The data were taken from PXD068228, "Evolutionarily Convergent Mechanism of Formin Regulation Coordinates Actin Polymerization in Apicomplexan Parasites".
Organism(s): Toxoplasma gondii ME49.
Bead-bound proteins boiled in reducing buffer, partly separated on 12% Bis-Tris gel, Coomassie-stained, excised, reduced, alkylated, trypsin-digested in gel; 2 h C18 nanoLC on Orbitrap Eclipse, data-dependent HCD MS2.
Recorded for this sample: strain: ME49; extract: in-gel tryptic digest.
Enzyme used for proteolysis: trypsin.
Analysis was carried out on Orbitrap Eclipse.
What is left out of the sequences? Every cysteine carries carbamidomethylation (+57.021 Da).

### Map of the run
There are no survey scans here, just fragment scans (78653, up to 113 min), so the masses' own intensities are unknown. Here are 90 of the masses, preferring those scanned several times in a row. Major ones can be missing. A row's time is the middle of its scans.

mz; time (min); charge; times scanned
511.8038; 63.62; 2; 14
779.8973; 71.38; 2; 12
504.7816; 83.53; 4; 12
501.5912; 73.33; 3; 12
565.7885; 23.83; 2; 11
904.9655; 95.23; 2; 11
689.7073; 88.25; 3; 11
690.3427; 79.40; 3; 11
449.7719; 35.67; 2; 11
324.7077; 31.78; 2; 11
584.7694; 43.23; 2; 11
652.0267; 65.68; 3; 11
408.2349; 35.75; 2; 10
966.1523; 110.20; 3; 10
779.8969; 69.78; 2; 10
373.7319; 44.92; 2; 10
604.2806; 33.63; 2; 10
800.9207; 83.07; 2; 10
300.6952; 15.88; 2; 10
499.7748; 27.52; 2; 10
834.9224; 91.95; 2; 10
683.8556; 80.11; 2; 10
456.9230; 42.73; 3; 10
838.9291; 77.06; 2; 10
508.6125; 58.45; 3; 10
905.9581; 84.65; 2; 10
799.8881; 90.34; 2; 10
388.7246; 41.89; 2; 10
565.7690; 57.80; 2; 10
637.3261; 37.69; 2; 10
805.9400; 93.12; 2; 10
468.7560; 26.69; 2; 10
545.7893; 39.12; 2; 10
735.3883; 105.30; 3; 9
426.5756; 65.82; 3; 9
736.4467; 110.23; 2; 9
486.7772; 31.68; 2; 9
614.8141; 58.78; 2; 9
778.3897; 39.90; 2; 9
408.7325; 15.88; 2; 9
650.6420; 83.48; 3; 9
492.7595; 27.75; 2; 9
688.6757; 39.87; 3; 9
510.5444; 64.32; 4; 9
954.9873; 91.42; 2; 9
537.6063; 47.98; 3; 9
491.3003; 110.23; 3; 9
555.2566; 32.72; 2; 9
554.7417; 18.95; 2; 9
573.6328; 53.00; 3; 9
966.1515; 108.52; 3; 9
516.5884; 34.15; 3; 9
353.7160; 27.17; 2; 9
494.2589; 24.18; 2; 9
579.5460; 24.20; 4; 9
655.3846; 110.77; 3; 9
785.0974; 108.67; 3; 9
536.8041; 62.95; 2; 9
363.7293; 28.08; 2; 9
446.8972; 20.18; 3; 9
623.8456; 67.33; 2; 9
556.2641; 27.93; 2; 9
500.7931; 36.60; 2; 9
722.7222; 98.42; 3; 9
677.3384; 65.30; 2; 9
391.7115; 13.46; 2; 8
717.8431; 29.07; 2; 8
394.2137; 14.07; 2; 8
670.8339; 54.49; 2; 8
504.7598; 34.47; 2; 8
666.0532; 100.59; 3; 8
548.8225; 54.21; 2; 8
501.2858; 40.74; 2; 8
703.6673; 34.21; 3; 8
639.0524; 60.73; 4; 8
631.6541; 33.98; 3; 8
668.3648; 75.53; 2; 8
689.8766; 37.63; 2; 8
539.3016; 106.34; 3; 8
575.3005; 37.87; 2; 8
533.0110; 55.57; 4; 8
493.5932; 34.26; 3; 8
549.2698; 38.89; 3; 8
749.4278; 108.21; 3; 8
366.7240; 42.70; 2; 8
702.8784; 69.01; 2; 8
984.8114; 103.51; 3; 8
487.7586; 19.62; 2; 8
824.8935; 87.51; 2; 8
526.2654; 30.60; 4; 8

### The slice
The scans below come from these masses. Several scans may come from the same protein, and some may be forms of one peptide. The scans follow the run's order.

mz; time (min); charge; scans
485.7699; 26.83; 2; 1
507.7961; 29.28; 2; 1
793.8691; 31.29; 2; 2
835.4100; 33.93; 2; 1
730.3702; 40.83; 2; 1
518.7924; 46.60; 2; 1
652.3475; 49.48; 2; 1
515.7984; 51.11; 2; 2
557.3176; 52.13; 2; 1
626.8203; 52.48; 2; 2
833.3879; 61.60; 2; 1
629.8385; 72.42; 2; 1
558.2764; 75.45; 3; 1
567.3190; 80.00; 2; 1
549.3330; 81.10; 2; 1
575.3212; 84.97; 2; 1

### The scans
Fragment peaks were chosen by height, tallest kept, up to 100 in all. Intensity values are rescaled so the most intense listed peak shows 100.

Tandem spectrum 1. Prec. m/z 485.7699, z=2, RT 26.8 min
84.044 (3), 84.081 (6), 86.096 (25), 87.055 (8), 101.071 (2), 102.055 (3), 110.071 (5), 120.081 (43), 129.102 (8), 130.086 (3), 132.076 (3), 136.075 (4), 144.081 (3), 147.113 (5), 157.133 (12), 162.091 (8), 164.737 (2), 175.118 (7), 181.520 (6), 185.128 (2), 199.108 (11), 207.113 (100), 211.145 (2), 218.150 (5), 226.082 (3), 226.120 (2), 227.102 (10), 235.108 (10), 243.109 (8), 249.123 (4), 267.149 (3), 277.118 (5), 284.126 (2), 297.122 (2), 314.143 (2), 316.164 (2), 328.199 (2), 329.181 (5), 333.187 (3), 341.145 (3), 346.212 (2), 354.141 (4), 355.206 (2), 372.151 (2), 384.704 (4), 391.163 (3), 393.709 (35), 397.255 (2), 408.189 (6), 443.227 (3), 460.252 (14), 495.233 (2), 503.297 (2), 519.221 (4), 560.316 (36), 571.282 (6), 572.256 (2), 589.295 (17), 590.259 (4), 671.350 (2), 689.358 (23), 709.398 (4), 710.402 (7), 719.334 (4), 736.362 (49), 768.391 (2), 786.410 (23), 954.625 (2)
Proposed peptide: ALPEGGIASR [very high, 99%]
From: Heavy metal translocating P-type ATPase subfamily protein (TGME49_201150, S8F6K7)
Labelled peaks: 175.118 [y1], 333.187 [y3], 503.297 [y5], 560.316 [y6], 689.358 [y7], 786.410 [y8], 393.709 [y8^2+], 185.128 [b2], 316.164 [y3-NH3], 671.350 [y7-H2O], 384.704 [y8-H2O^2+], 157.133 [a2], 284.126 [int(PEG)], 329.181 [int(GIAS)], 341.145 [int(PEGG)], 84.044 [imm(E-H2O)], 86.096 [imm(L/I)], 102.055 [imm(E)]

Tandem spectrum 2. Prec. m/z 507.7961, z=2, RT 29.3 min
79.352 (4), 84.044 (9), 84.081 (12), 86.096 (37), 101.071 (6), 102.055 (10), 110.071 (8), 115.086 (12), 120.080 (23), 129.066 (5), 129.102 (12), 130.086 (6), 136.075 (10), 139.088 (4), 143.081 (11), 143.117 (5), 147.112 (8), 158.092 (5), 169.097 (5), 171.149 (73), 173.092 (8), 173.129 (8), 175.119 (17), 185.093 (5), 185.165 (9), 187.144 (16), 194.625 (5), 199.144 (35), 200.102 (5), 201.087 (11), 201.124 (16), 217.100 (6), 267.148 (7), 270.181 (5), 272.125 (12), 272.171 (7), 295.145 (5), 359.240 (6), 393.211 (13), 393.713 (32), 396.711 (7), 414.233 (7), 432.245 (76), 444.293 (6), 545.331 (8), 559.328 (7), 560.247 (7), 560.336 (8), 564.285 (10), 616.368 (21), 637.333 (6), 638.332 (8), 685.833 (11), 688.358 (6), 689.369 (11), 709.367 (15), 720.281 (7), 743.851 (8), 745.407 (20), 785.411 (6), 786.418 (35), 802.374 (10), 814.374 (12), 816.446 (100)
Proposed peptide: VVAEALPSTK [very high, 99%]
From: Heavy metal translocating P-type ATPase subfamily protein (TGME49_201150, S8F6K7)
Labelled peaks: 147.112 [y1], 432.245 [y4], 545.331 [y5], 616.368 [y6], 745.407 [y7], 816.446 [y8], 199.144 [b2], 270.181 [b3], 129.102 [y1-H2O], 130.086 [y1-NH3], 414.233 [y4-H2O], 171.149 [a2], 173.092 [int(AE-CO)], 185.093 [int(PS)], 201.087 [int(AE)], 272.125 [int(AEA)], 84.044 [imm(E-H2O)], 84.081 [imm(K-NH3)], 86.096 [imm(L/I)], 102.055 [imm(E)]

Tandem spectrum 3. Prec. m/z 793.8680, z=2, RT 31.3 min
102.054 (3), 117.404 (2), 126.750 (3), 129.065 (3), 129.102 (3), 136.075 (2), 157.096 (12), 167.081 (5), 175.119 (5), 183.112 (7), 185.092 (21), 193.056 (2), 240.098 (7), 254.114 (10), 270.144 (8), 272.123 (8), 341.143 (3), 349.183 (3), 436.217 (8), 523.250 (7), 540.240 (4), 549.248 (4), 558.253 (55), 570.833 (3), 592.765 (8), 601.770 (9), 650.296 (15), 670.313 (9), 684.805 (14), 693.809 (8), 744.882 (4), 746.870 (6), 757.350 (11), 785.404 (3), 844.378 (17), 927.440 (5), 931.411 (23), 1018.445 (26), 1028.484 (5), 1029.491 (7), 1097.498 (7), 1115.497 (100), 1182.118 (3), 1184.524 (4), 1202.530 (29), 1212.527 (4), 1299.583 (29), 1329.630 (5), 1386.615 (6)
Proposed peptide: LSSPSPSSSSFSSSSR [very high, 99%]
From: Heavy metal translocating P-type ATPase subfamily protein (TGME49_201150, S8F6K7)
Labelled peaks: 175.119 [y1], 349.183 [y3], 436.217 [y4], 523.250 [y5], 670.313 [y6], 757.350 [y7], 844.378 [y8], 931.411 [y9], 1018.445 [y10], 1115.497 [y11], 558.253 [y11^2+], 1202.530 [y12], 601.770 [y12^2+], 1299.583 [y13], 650.296 [y13^2+], 1386.615 [y14], 693.809 [y14^2+], 549.248 [y11-H2O^2+], 1184.524 [y12-H2O], 592.765 [y12-H2O^2+], 684.805 [y14-H2O^2+], 183.112 [b2-H2O], 270.144 [b3-H2O], 157.096 [int(SP-CO)], 167.081 [int(SP-H2O)], 185.092 [int(SP)], 254.114 [int(SSP-H2O)], 272.123 [int(SSP)]

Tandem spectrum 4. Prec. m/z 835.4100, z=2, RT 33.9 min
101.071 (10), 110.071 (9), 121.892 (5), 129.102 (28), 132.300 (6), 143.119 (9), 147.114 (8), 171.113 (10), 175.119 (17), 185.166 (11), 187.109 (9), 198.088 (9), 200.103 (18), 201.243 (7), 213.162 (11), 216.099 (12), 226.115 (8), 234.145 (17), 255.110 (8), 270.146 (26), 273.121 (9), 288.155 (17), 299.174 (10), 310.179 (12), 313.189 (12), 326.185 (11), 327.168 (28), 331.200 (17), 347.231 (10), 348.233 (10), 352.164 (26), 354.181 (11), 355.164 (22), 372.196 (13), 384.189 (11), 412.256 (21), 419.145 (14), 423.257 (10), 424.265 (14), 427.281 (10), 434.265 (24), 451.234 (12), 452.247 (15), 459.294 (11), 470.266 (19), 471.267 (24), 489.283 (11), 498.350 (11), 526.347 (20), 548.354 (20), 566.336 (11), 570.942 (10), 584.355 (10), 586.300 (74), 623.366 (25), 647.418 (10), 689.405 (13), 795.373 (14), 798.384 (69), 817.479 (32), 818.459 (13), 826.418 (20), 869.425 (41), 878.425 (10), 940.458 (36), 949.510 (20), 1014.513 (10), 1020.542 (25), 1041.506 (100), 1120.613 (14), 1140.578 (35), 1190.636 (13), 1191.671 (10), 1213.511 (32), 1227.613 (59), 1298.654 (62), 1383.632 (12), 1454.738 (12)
Proposed peptide: QSGVASVTAAPDGGAPER [very high, 99%]
From: Heavy metal translocating P-type ATPase subfamily protein (TGME49_201150, S8F6K7)
Labelled peaks: 175.119 [y1], 586.300 [y6], 798.384 [y8], 869.425 [y9], 940.458 [y10], 1041.506 [y11], 1140.578 [y12], 1227.613 [y13], 1298.654 [y14], 1454.738 [y16], 216.099 [b2], 273.121 [b3], 372.196 [b4], 384.189 [y3-NH3], 198.088 [b2-H2O], 255.110 [b3-H2O], 354.181 [b4-H2O], 355.164 [b4-NH3], 101.071 [a1], 826.418 [parent-H2O^2+], 143.119 [int(VA-CO)], 171.113 [int(VA)], 187.109 [int(SV)]

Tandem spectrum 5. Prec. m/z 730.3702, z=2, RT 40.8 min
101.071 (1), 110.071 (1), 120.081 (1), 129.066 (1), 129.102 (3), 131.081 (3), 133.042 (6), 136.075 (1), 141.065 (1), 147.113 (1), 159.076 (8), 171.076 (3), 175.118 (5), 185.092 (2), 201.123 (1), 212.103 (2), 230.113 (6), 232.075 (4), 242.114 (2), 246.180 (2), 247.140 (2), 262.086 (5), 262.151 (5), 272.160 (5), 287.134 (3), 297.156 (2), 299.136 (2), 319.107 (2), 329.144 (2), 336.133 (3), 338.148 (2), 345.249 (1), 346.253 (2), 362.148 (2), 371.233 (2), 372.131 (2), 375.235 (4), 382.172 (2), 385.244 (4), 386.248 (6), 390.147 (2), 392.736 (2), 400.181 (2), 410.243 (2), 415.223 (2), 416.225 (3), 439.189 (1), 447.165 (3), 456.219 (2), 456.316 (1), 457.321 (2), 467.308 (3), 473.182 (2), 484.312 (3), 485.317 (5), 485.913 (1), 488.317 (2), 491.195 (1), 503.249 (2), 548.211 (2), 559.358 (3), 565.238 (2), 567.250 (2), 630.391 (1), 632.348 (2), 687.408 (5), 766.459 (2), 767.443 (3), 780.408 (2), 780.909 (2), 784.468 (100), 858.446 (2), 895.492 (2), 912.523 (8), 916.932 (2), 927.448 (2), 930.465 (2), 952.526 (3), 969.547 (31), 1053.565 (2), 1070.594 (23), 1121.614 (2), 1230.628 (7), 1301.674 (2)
Proposed peptide: SAACTGQPGAAILSR [very high, 99%]
From: Heavy metal translocating P-type ATPase subfamily protein (TGME49_201150, S8F6K7)
Labelled peaks: 175.118 [y1], 262.151 [y2], 375.235 [y3], 488.317 [y4], 559.358 [y5], 630.391 [y6], 687.408 [y7], 784.468 [y8], 392.736 [y8^2+], 912.523 [y9], 969.547 [y10], 1070.594 [y11], 1230.628 [y12], 1301.674 [y13], 159.076 [b2], 230.113 [b3], 390.147 [b4], 491.195 [b5], 548.211 [b6], 766.459 [y8-H2O], 767.443 [y8-NH3], 895.492 [y9-NH3], 952.526 [y10-NH3], 1053.565 [y11-NH3], 141.065 [b2-H2O], 212.103 [b3-H2O], 372.131 [b4-H2O], 473.182 [b5-H2O], 131.081 [a2], 362.148 [a4], 129.066 [int(GA)], 201.123 [int(LS)], 232.075 [int(AC)], 262.086 [int(CT)], 287.134 [int(TGQ)], 297.156 [int(PGAA)], 319.107 [int(CTG)], 385.244 [int(AILS)], 410.243 [int(PGAAI)], 447.165 [int(CTGQ)], 101.071 [imm(Q)], 133.042 [imm(C(cam))]

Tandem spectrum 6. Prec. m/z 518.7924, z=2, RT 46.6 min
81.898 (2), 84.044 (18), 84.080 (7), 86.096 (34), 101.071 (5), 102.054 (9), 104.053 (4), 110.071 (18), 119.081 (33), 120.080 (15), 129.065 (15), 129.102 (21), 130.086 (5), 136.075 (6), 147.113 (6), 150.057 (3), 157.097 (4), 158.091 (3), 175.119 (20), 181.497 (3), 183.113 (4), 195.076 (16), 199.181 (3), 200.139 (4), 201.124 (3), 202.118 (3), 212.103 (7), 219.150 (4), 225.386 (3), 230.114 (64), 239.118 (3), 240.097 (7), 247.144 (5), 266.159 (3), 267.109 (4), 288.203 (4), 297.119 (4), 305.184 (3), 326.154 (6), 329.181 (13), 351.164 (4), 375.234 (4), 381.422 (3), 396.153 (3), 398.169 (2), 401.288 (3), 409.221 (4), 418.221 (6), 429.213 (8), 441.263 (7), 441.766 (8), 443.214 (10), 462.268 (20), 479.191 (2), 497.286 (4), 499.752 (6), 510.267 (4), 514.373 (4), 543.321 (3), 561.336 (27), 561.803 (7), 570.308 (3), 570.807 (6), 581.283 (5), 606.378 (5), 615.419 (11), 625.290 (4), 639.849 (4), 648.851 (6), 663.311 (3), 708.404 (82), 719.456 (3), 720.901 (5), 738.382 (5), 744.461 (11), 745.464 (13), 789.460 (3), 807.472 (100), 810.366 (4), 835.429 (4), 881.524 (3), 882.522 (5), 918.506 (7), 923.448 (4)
Proposed peptide: TQVFVSSLR [very high, 99%]
From: Heavy metal translocating P-type ATPase subfamily protein (TGME49_201150, S8F6K7)
Labelled peaks: 175.119 [y1], 288.203 [y2], 375.234 [y3], 462.268 [y4], 561.336 [y5], 708.404 [y6], 807.472 [y7], 230.114 [b2], 329.181 [b3], 158.091 [y1-NH3], 543.321 [y5-H2O], 789.460 [y7-H2O], 918.506 [y8-NH3], 212.103 [b2-H2O], 202.118 [a2], 183.113 [int(SL-H2O)], 201.124 [int(SL)], 219.150 [int(VF-CO)], 247.144 [int(VF)], 84.044 [imm(Q-NH3)], 86.096 [imm(L/I)], 101.071 [imm(Q)], 120.080 [imm(F)]

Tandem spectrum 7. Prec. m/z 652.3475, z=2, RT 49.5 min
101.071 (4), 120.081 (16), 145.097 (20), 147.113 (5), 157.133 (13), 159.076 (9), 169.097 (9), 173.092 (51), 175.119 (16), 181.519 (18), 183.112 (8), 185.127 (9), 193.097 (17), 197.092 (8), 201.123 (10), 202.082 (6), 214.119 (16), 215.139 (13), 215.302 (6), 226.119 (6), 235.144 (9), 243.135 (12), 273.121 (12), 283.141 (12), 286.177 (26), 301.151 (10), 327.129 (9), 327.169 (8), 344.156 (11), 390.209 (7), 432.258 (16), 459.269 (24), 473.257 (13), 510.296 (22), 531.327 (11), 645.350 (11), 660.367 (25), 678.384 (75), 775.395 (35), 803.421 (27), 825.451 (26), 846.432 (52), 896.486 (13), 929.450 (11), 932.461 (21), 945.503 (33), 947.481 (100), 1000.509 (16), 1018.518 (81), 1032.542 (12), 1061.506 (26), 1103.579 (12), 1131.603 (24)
Proposed peptide: TALATADEVGLSR [very high, 99%]
From: Heavy metal translocating P-type ATPase subfamily protein (TGME49_201150, S8F6K7)
Labelled peaks: 175.119 [y1], 432.258 [y4], 531.327 [y5], 660.367 [y6], 775.395 [y7], 846.432 [y8], 947.481 [y9], 1018.518 [y10], 1131.603 [y11], 173.092 [b2], 286.177 [b3], 929.450 [b10], 1000.509 [y10-H2O], 145.097 [a2], 157.133 [int(AL-CO)], 183.112 [int(LS-H2O)], 185.127 [int(AL)], 201.123 [int(LS)]

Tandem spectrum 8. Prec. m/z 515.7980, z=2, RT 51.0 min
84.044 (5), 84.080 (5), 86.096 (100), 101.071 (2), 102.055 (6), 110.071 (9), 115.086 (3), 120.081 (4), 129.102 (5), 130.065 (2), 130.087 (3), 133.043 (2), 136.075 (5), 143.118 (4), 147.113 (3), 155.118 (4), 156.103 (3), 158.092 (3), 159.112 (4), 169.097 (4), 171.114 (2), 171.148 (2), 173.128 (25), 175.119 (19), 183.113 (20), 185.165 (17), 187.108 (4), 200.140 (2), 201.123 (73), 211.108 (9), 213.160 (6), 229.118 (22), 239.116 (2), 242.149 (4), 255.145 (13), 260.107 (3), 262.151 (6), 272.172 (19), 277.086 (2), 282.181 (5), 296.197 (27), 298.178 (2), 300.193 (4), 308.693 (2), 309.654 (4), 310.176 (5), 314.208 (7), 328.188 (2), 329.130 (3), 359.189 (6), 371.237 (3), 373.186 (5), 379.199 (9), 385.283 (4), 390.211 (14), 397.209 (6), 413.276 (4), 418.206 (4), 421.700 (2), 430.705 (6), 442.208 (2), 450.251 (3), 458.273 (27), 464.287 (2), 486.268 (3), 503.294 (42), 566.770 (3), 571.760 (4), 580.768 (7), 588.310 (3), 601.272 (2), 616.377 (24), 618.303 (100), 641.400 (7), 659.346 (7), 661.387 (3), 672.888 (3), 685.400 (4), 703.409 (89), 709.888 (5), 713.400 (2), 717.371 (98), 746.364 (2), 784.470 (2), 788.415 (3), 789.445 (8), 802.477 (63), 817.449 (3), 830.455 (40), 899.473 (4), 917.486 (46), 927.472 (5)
Proposed peptide: EVVSLLQSR [very high, 99%]
From: Heavy metal translocating P-type ATPase subfamily protein (TGME49_201150, S8F6K7)
Labelled peaks: 175.119 [y1], 262.151 [y2], 390.211 [y3], 503.294 [y4], 616.377 [y5], 308.693 [y5^2+], 703.409 [y6], 802.477 [y7], 229.118 [b2], 328.188 [b3], 158.092 [y1-NH3], 373.186 [y3-NH3], 486.268 [y4-NH3], 685.400 [y6-H2O], 784.470 [y7-H2O], 211.108 [b2-H2O], 310.176 [b3-H2O], 397.209 [b4-H2O], 102.055 [a1], 201.123 [a2], 300.193 [a3], 159.112 [int(VS-CO)], 169.097 [int(VS-H2O)], 187.108 [int(VS)], 242.149 [int(LQ)], 84.044 [imm(E-H2O)], 86.096 [imm(L/I)], 101.071 [imm(Q)]
Apparently also in the isolation window: LSIVCSVPR (2+), giving 272.172 [y2], 314.208 [b3], 371.237 [y3], 413.276 [b4], 458.273 [y4], 618.303 [y5], 717.371 [y6], 830.455 [y7], 917.486 [y8]

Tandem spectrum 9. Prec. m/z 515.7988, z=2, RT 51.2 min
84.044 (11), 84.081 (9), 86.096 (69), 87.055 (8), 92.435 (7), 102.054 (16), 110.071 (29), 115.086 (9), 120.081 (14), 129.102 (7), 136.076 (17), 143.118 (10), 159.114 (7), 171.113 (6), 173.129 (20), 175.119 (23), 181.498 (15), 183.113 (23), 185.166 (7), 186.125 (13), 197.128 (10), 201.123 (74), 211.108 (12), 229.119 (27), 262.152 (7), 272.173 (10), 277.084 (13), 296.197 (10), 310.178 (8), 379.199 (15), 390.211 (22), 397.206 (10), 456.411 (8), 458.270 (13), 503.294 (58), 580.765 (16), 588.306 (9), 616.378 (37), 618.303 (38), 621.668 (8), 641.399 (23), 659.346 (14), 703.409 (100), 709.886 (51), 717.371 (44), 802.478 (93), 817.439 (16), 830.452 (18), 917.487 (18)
Same precursor as scan 8 and at about the same time. The peaks in common include that scan's b2, y1, y2, y3, y4, y5, y6 and y7.
Proposed peptide: EVVSLLQSR [very high, 99%]
From: Heavy metal translocating P-type ATPase subfamily protein (TGME49_201150, S8F6K7)
Labelled peaks: 175.119 [y1], 262.152 [y2], 390.211 [y3], 503.294 [y4], 616.378 [y5], 703.409 [y6], 802.478 [y7], 229.119 [b2], 211.108 [b2-H2O], 310.178 [b3-H2O], 397.206 [b4-H2O], 102.054 [a1], 201.123 [a2], 84.044 [imm(E-H2O)], 86.096 [imm(L/I)]
Apparently also in the isolation window: LSIVCSVPR (2+), giving 272.173 [y2], 458.270 [y4], 618.303 [y5], 717.371 [y6], 830.452 [y7], 917.487 [y8]

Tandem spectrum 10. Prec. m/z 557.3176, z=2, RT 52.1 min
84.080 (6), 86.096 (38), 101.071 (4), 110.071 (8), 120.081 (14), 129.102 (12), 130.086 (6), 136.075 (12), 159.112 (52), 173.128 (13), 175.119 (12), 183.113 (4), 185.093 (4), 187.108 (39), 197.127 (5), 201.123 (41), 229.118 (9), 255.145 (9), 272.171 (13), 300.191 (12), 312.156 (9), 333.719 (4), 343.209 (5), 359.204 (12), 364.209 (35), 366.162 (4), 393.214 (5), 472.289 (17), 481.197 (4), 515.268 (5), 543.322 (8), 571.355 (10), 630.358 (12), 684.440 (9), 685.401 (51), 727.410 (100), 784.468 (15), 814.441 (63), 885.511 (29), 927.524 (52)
Proposed peptide: SVLSPSSLAPR [very high, 99%]
From: Heavy metal translocating P-type ATPase subfamily protein (TGME49_201150, S8F6K7)
Labelled peaks: 175.119 [y1], 272.171 [y2], 343.209 [y3], 543.322 [y5], 630.358 [y6], 727.410 [y7], 364.209 [y7^2+], 814.441 [y8], 927.524 [y9], 187.108 [b2], 300.191 [b3], 255.145 [y2-NH3], 159.112 [a2], 173.128 [int(LS-CO)], 183.113 [int(LS-H2O)], 185.093 [int(SP)], 201.123 [int(LS)], 86.096 [imm(L/I)]

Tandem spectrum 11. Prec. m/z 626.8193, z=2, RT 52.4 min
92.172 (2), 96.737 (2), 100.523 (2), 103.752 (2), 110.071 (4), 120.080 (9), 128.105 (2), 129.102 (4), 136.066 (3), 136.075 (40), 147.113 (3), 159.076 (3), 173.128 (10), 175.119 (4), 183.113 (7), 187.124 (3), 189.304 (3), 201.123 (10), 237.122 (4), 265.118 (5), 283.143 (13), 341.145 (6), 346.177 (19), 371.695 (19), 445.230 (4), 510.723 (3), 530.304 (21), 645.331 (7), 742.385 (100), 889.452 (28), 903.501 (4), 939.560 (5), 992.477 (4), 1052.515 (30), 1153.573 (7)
Proposed peptide: VTYFPDQVGAR [very high, 99%]
From: Heavy metal translocating P-type ATPase subfamily protein (TGME49_201150, S8F6K7)
Labelled peaks: 175.119 [y1], 530.304 [y5], 645.331 [y6], 742.385 [y7], 371.695 [y7^2+], 889.452 [y8], 445.230 [y8^2+], 1052.515 [y9], 1153.573 [y10], 201.123 [b2], 183.113 [b2-H2O], 346.177 [b3-H2O], 173.128 [a2], 237.122 [int(TY-CO)], 265.118 [int(TY)], 341.145 [int(PDQ)], 120.080 [imm(F)], 136.075 [imm(Y)]

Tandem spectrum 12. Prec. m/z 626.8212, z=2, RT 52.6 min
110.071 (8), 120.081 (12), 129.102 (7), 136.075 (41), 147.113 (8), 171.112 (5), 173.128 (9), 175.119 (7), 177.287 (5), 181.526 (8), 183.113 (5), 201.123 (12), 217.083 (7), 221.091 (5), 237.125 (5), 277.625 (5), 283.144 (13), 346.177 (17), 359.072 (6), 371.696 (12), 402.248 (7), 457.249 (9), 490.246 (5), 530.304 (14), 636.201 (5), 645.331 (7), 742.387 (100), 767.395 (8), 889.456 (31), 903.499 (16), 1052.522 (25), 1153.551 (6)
The same precursor as scan 11 and at about the same time. Recurring here: that scan's y1, y5, y6, y7, y7^2+, y8, y9 and y10.
Proposed peptide: VTYFPDQVGAR [very high, 99%]
From: Heavy metal translocating P-type ATPase subfamily protein (TGME49_201150, S8F6K7)
Labelled peaks: 175.119 [y1], 402.248 [y4], 530.304 [y5], 645.331 [y6], 742.387 [y7], 371.696 [y7^2+], 889.456 [y8], 1052.522 [y9], 1153.551 [y10], 201.123 [b2], 183.113 [b2-H2O], 346.177 [b3-H2O], 173.128 [a2], 120.081 [imm(F)], 136.075 [imm(Y)]

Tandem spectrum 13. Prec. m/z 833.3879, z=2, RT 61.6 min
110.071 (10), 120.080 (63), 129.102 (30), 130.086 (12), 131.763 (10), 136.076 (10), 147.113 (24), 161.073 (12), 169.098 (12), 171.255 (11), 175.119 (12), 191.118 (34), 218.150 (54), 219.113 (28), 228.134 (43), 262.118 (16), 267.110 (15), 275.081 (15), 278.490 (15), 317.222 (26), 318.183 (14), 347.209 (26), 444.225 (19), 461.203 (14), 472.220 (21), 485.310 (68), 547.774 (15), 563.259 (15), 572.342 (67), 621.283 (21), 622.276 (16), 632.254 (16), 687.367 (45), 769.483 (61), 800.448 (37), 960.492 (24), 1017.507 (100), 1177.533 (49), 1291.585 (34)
Proposed peptide: LGGFNCGCLDSPAVAK [very high, 99%]
From: Heavy metal translocating P-type ATPase subfamily protein (TGME49_201150, S8F6K7)
Labelled peaks: 147.113 [y1], 218.150 [y2], 317.222 [y3], 485.310 [y5], 572.342 [y6], 687.367 [y7], 800.448 [y8], 960.492 [y9], 1017.507 [y10], 1177.533 [y11], 1291.585 [y12], 228.134 [b3], 129.102 [y1-H2O], 130.086 [y1-NH3], 472.220 [b5-NH3], 632.254 [b6-NH3], 169.098 [int(PA)], 262.118 [int(FN)], 275.081 [int(NC)], 120.080 [imm(F)]

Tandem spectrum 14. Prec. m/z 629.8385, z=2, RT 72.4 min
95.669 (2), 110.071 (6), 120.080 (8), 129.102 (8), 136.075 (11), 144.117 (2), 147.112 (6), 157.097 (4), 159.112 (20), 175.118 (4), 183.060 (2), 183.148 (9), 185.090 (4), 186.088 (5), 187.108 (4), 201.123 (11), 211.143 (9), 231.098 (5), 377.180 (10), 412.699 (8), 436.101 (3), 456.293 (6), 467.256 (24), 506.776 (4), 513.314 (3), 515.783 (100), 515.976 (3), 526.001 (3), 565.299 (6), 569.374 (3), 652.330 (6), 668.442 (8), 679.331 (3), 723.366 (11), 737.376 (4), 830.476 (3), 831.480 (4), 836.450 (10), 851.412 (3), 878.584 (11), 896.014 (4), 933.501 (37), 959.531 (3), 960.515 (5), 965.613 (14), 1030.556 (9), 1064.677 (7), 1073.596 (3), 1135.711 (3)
Proposed peptide: DLPPLASPSSFK [very high, 99%]
From: Heavy metal translocating P-type ATPase subfamily protein (TGME49_201150, S8F6K7)
Labelled peaks: 147.112 [y1], 565.299 [y5], 652.330 [y6], 723.366 [y7], 836.450 [y8], 933.501 [y9], 467.256 [y9^2+], 1030.556 [y10], 515.783 [y10^2+], 129.102 [y1-H2O], 506.776 [y10-H2O^2+], 201.123 [a2], 157.097 [int(SP-CO)], 183.148 [int(LP-CO)], 185.090 [int(SP)], 211.143 [int(LP)], 120.080 [imm(F)]

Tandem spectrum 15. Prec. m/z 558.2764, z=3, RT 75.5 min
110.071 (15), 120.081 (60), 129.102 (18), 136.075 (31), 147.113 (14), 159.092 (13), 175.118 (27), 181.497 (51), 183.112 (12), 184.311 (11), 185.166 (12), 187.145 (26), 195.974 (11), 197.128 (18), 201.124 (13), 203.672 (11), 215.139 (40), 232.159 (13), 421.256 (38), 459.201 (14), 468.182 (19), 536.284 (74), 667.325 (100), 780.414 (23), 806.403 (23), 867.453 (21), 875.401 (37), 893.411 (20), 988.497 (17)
Proposed peptide: NSEHPVAASLMDFVR [very high, 99%]
From: Heavy metal translocating P-type ATPase subfamily protein (TGME49_201150, S8F6K7)
Labelled peaks: 175.118 [y1], 421.256 [y3], 536.284 [y4], 667.325 [y5], 780.414 [y6], 867.453 [y7], 468.182 [b4], 893.411 [b9], 875.401 [b9-H2O], 988.497 [b10-H2O], 183.112 [int(SL-H2O)], 197.128 [int(PV)], 201.124 [int(SL)], 110.071 [imm(H)], 120.081 [imm(F)]

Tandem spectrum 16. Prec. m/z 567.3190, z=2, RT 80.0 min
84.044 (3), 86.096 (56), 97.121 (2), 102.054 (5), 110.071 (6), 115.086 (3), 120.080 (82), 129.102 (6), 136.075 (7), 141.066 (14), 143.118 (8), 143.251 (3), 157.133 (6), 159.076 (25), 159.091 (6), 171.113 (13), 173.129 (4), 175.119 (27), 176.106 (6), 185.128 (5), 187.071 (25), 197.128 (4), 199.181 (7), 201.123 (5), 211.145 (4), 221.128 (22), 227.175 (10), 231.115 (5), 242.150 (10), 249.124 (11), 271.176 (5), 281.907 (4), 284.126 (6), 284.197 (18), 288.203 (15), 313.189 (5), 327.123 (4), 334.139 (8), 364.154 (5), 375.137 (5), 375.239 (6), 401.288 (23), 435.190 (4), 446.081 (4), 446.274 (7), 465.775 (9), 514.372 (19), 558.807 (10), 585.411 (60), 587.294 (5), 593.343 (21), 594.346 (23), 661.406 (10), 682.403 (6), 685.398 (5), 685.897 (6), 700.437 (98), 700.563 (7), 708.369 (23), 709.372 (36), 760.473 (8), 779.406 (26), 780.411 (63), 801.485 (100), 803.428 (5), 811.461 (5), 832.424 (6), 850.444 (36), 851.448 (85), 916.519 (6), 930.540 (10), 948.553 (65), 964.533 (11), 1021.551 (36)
Proposed peptide: LGLAADFASLR [very high, 99%]
From: Heavy metal translocating P-type ATPase subfamily protein (TGME49_201150, S8F6K7)
Labelled peaks: 175.119 [y1], 288.203 [y2], 375.239 [y3], 446.274 [y4], 593.343 [y5], 708.369 [y6], 779.406 [y7], 850.444 [y8], 171.113 [b2], 284.197 [b3], 271.176 [y2-NH3], 832.424 [y8-H2O], 143.118 [a2], 558.807 [parent-NH3^2+], 242.150 [int(GLA)], 313.189 [int(GLAA)], 334.139 [int(ADF)], 86.096 [imm(L/I)], 120.080 [imm(F)]

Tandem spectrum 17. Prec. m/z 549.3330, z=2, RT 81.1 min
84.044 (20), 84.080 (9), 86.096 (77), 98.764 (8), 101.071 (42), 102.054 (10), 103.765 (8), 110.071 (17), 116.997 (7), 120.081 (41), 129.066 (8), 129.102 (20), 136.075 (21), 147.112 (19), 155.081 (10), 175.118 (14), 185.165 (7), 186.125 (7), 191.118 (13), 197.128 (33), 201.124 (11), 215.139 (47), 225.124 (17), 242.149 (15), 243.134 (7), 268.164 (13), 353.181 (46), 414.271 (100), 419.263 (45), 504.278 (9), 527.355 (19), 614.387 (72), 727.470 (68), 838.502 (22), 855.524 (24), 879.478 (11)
Proposed peptide: ELQLSLPGIK [very high, 99%]
From: Heavy metal translocating P-type ATPase subfamily protein (TGME49_201150, S8F6K7)
Labelled peaks: 147.112 [y1], 414.271 [y4], 527.355 [y5], 614.387 [y6], 727.470 [y7], 855.524 [y8], 243.134 [b2], 129.102 [y1-H2O], 838.502 [y8-NH3], 419.263 [y8-H2O^2+], 225.124 [b2-H2O], 353.181 [b3-H2O], 102.054 [a1], 215.139 [a2], 155.081 [int(PG)], 201.124 [int(LS)], 242.149 [int(LQ)], 268.164 [int(LPG)], 84.044 [imm(E-H2O)], 84.080 [imm(K-NH3)], 86.096 [imm(L/I)], 101.071 [imm(Q)]

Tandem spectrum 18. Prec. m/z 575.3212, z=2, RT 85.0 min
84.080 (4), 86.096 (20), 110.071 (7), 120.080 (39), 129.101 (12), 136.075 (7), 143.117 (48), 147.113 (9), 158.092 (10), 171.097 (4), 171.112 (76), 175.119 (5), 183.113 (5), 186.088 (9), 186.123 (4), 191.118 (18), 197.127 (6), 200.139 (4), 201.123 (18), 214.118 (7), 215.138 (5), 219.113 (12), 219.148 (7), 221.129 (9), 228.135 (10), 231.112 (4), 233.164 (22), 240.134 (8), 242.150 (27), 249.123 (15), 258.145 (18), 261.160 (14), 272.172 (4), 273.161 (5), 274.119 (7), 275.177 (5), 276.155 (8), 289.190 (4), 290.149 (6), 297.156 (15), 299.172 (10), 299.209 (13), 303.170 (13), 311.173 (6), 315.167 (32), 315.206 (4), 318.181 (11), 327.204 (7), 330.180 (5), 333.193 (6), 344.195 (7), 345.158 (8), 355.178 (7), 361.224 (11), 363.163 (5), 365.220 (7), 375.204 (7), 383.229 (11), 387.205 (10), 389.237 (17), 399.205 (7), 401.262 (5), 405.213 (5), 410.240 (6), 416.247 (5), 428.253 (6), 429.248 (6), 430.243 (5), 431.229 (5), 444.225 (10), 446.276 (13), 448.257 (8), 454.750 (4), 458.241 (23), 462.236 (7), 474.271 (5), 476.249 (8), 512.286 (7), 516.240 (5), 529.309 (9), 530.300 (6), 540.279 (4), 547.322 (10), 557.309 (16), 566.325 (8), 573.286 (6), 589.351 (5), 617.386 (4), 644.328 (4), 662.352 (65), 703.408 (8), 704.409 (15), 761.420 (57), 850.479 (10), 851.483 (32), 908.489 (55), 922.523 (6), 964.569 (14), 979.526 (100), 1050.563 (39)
Proposed peptide: VAAFVSWLEK [very high, 99%]
From: Heavy metal translocating P-type ATPase subfamily protein (TGME49_201150, S8F6K7)
Labelled peaks: 147.113 [y1], 276.155 [y2], 389.237 [y3], 662.352 [y5], 761.420 [y6], 908.489 [y7], 454.750 [y7^2+], 979.526 [y8], 1050.563 [y9], 171.112 [b2], 242.150 [b3], 129.101 [y1-H2O], 258.145 [y2-H2O], 557.309 [b6-H2O], 143.117 [a2], 191.118 [int(AF-CO)], 219.113 [int(AF)], 274.119 [int(SW)], 290.149 [int(AAF)], 318.181 [int(AFV)], 387.205 [int(SWL)], 405.213 [int(AFVS)], 84.080 [imm(K-NH3)], 86.096 [imm(L/I)], 120.080 [imm(F)]

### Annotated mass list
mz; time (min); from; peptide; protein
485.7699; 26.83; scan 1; ALPEGGIASR; Heavy metal translocating P-type ATPase subfamily protein (S8F6K7)
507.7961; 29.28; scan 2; VVAEALPSTK; Heavy metal translocating P-type ATPase subfamily protein (S8F6K7)
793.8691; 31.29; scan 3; LSSPSPSSSSFSSSSR; Heavy metal translocating P-type ATPase subfamily protein (S8F6K7)
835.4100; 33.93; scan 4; QSGVASVTAAPDGGAPER; Heavy metal translocating P-type ATPase subfamily protein (S8F6K7)
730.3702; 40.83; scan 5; SAACTGQPGAAILSR; Heavy metal translocating P-type ATPase subfamily protein (S8F6K7)
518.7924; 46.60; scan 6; TQVFVSSLR; Heavy metal translocating P-type ATPase subfamily protein (S8F6K7)
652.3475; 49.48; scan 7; TALATADEVGLSR; Heavy metal translocating P-type ATPase subfamily protein (S8F6K7)
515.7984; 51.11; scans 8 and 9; EVVSLLQSR; Heavy metal translocating P-type ATPase subfamily protein (S8F6K7)
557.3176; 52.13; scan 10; SVLSPSSLAPR; Heavy metal translocating P-type ATPase subfamily protein (S8F6K7)
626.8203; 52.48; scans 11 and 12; VTYFPDQVGAR; Heavy metal translocating P-type ATPase subfamily protein (S8F6K7)
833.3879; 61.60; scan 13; LGGFNCGCLDSPAVAK; Heavy metal translocating P-type ATPase subfamily protein (S8F6K7)
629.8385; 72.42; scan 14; DLPPLASPSSFK; Heavy metal translocating P-type ATPase subfamily protein (S8F6K7)
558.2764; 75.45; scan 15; NSEHPVAASLMDFVR; Heavy metal translocating P-type ATPase subfamily protein (S8F6K7)
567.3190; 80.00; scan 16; LGLAADFASLR; Heavy metal translocating P-type ATPase subfamily protein (S8F6K7)
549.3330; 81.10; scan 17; ELQLSLPGIK; Heavy metal translocating P-type ATPase subfamily protein (S8F6K7)
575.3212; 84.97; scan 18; VAAFVSWLEK; Heavy metal translocating P-type ATPase subfamily protein (S8F6K7)

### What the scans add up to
- Scans 1, 2, 3, 4, 5, 6, 7, 8, 9, 10, 11, 12, 13, 14, 15, 16, 17 and 18: 16 peptides of Heavy metal translocating P-type ATPase subfamily protein (TGME49_201150, S8F6K7). These scans cover residues 396-423, 428-451, 476-496, 1302-1328, 1366-1375, 1458-1472, 1476-1487, 1613-1628, 1675-1683, 1698-1710, 1713-1722 and 1939-1949 of its 1965 residues.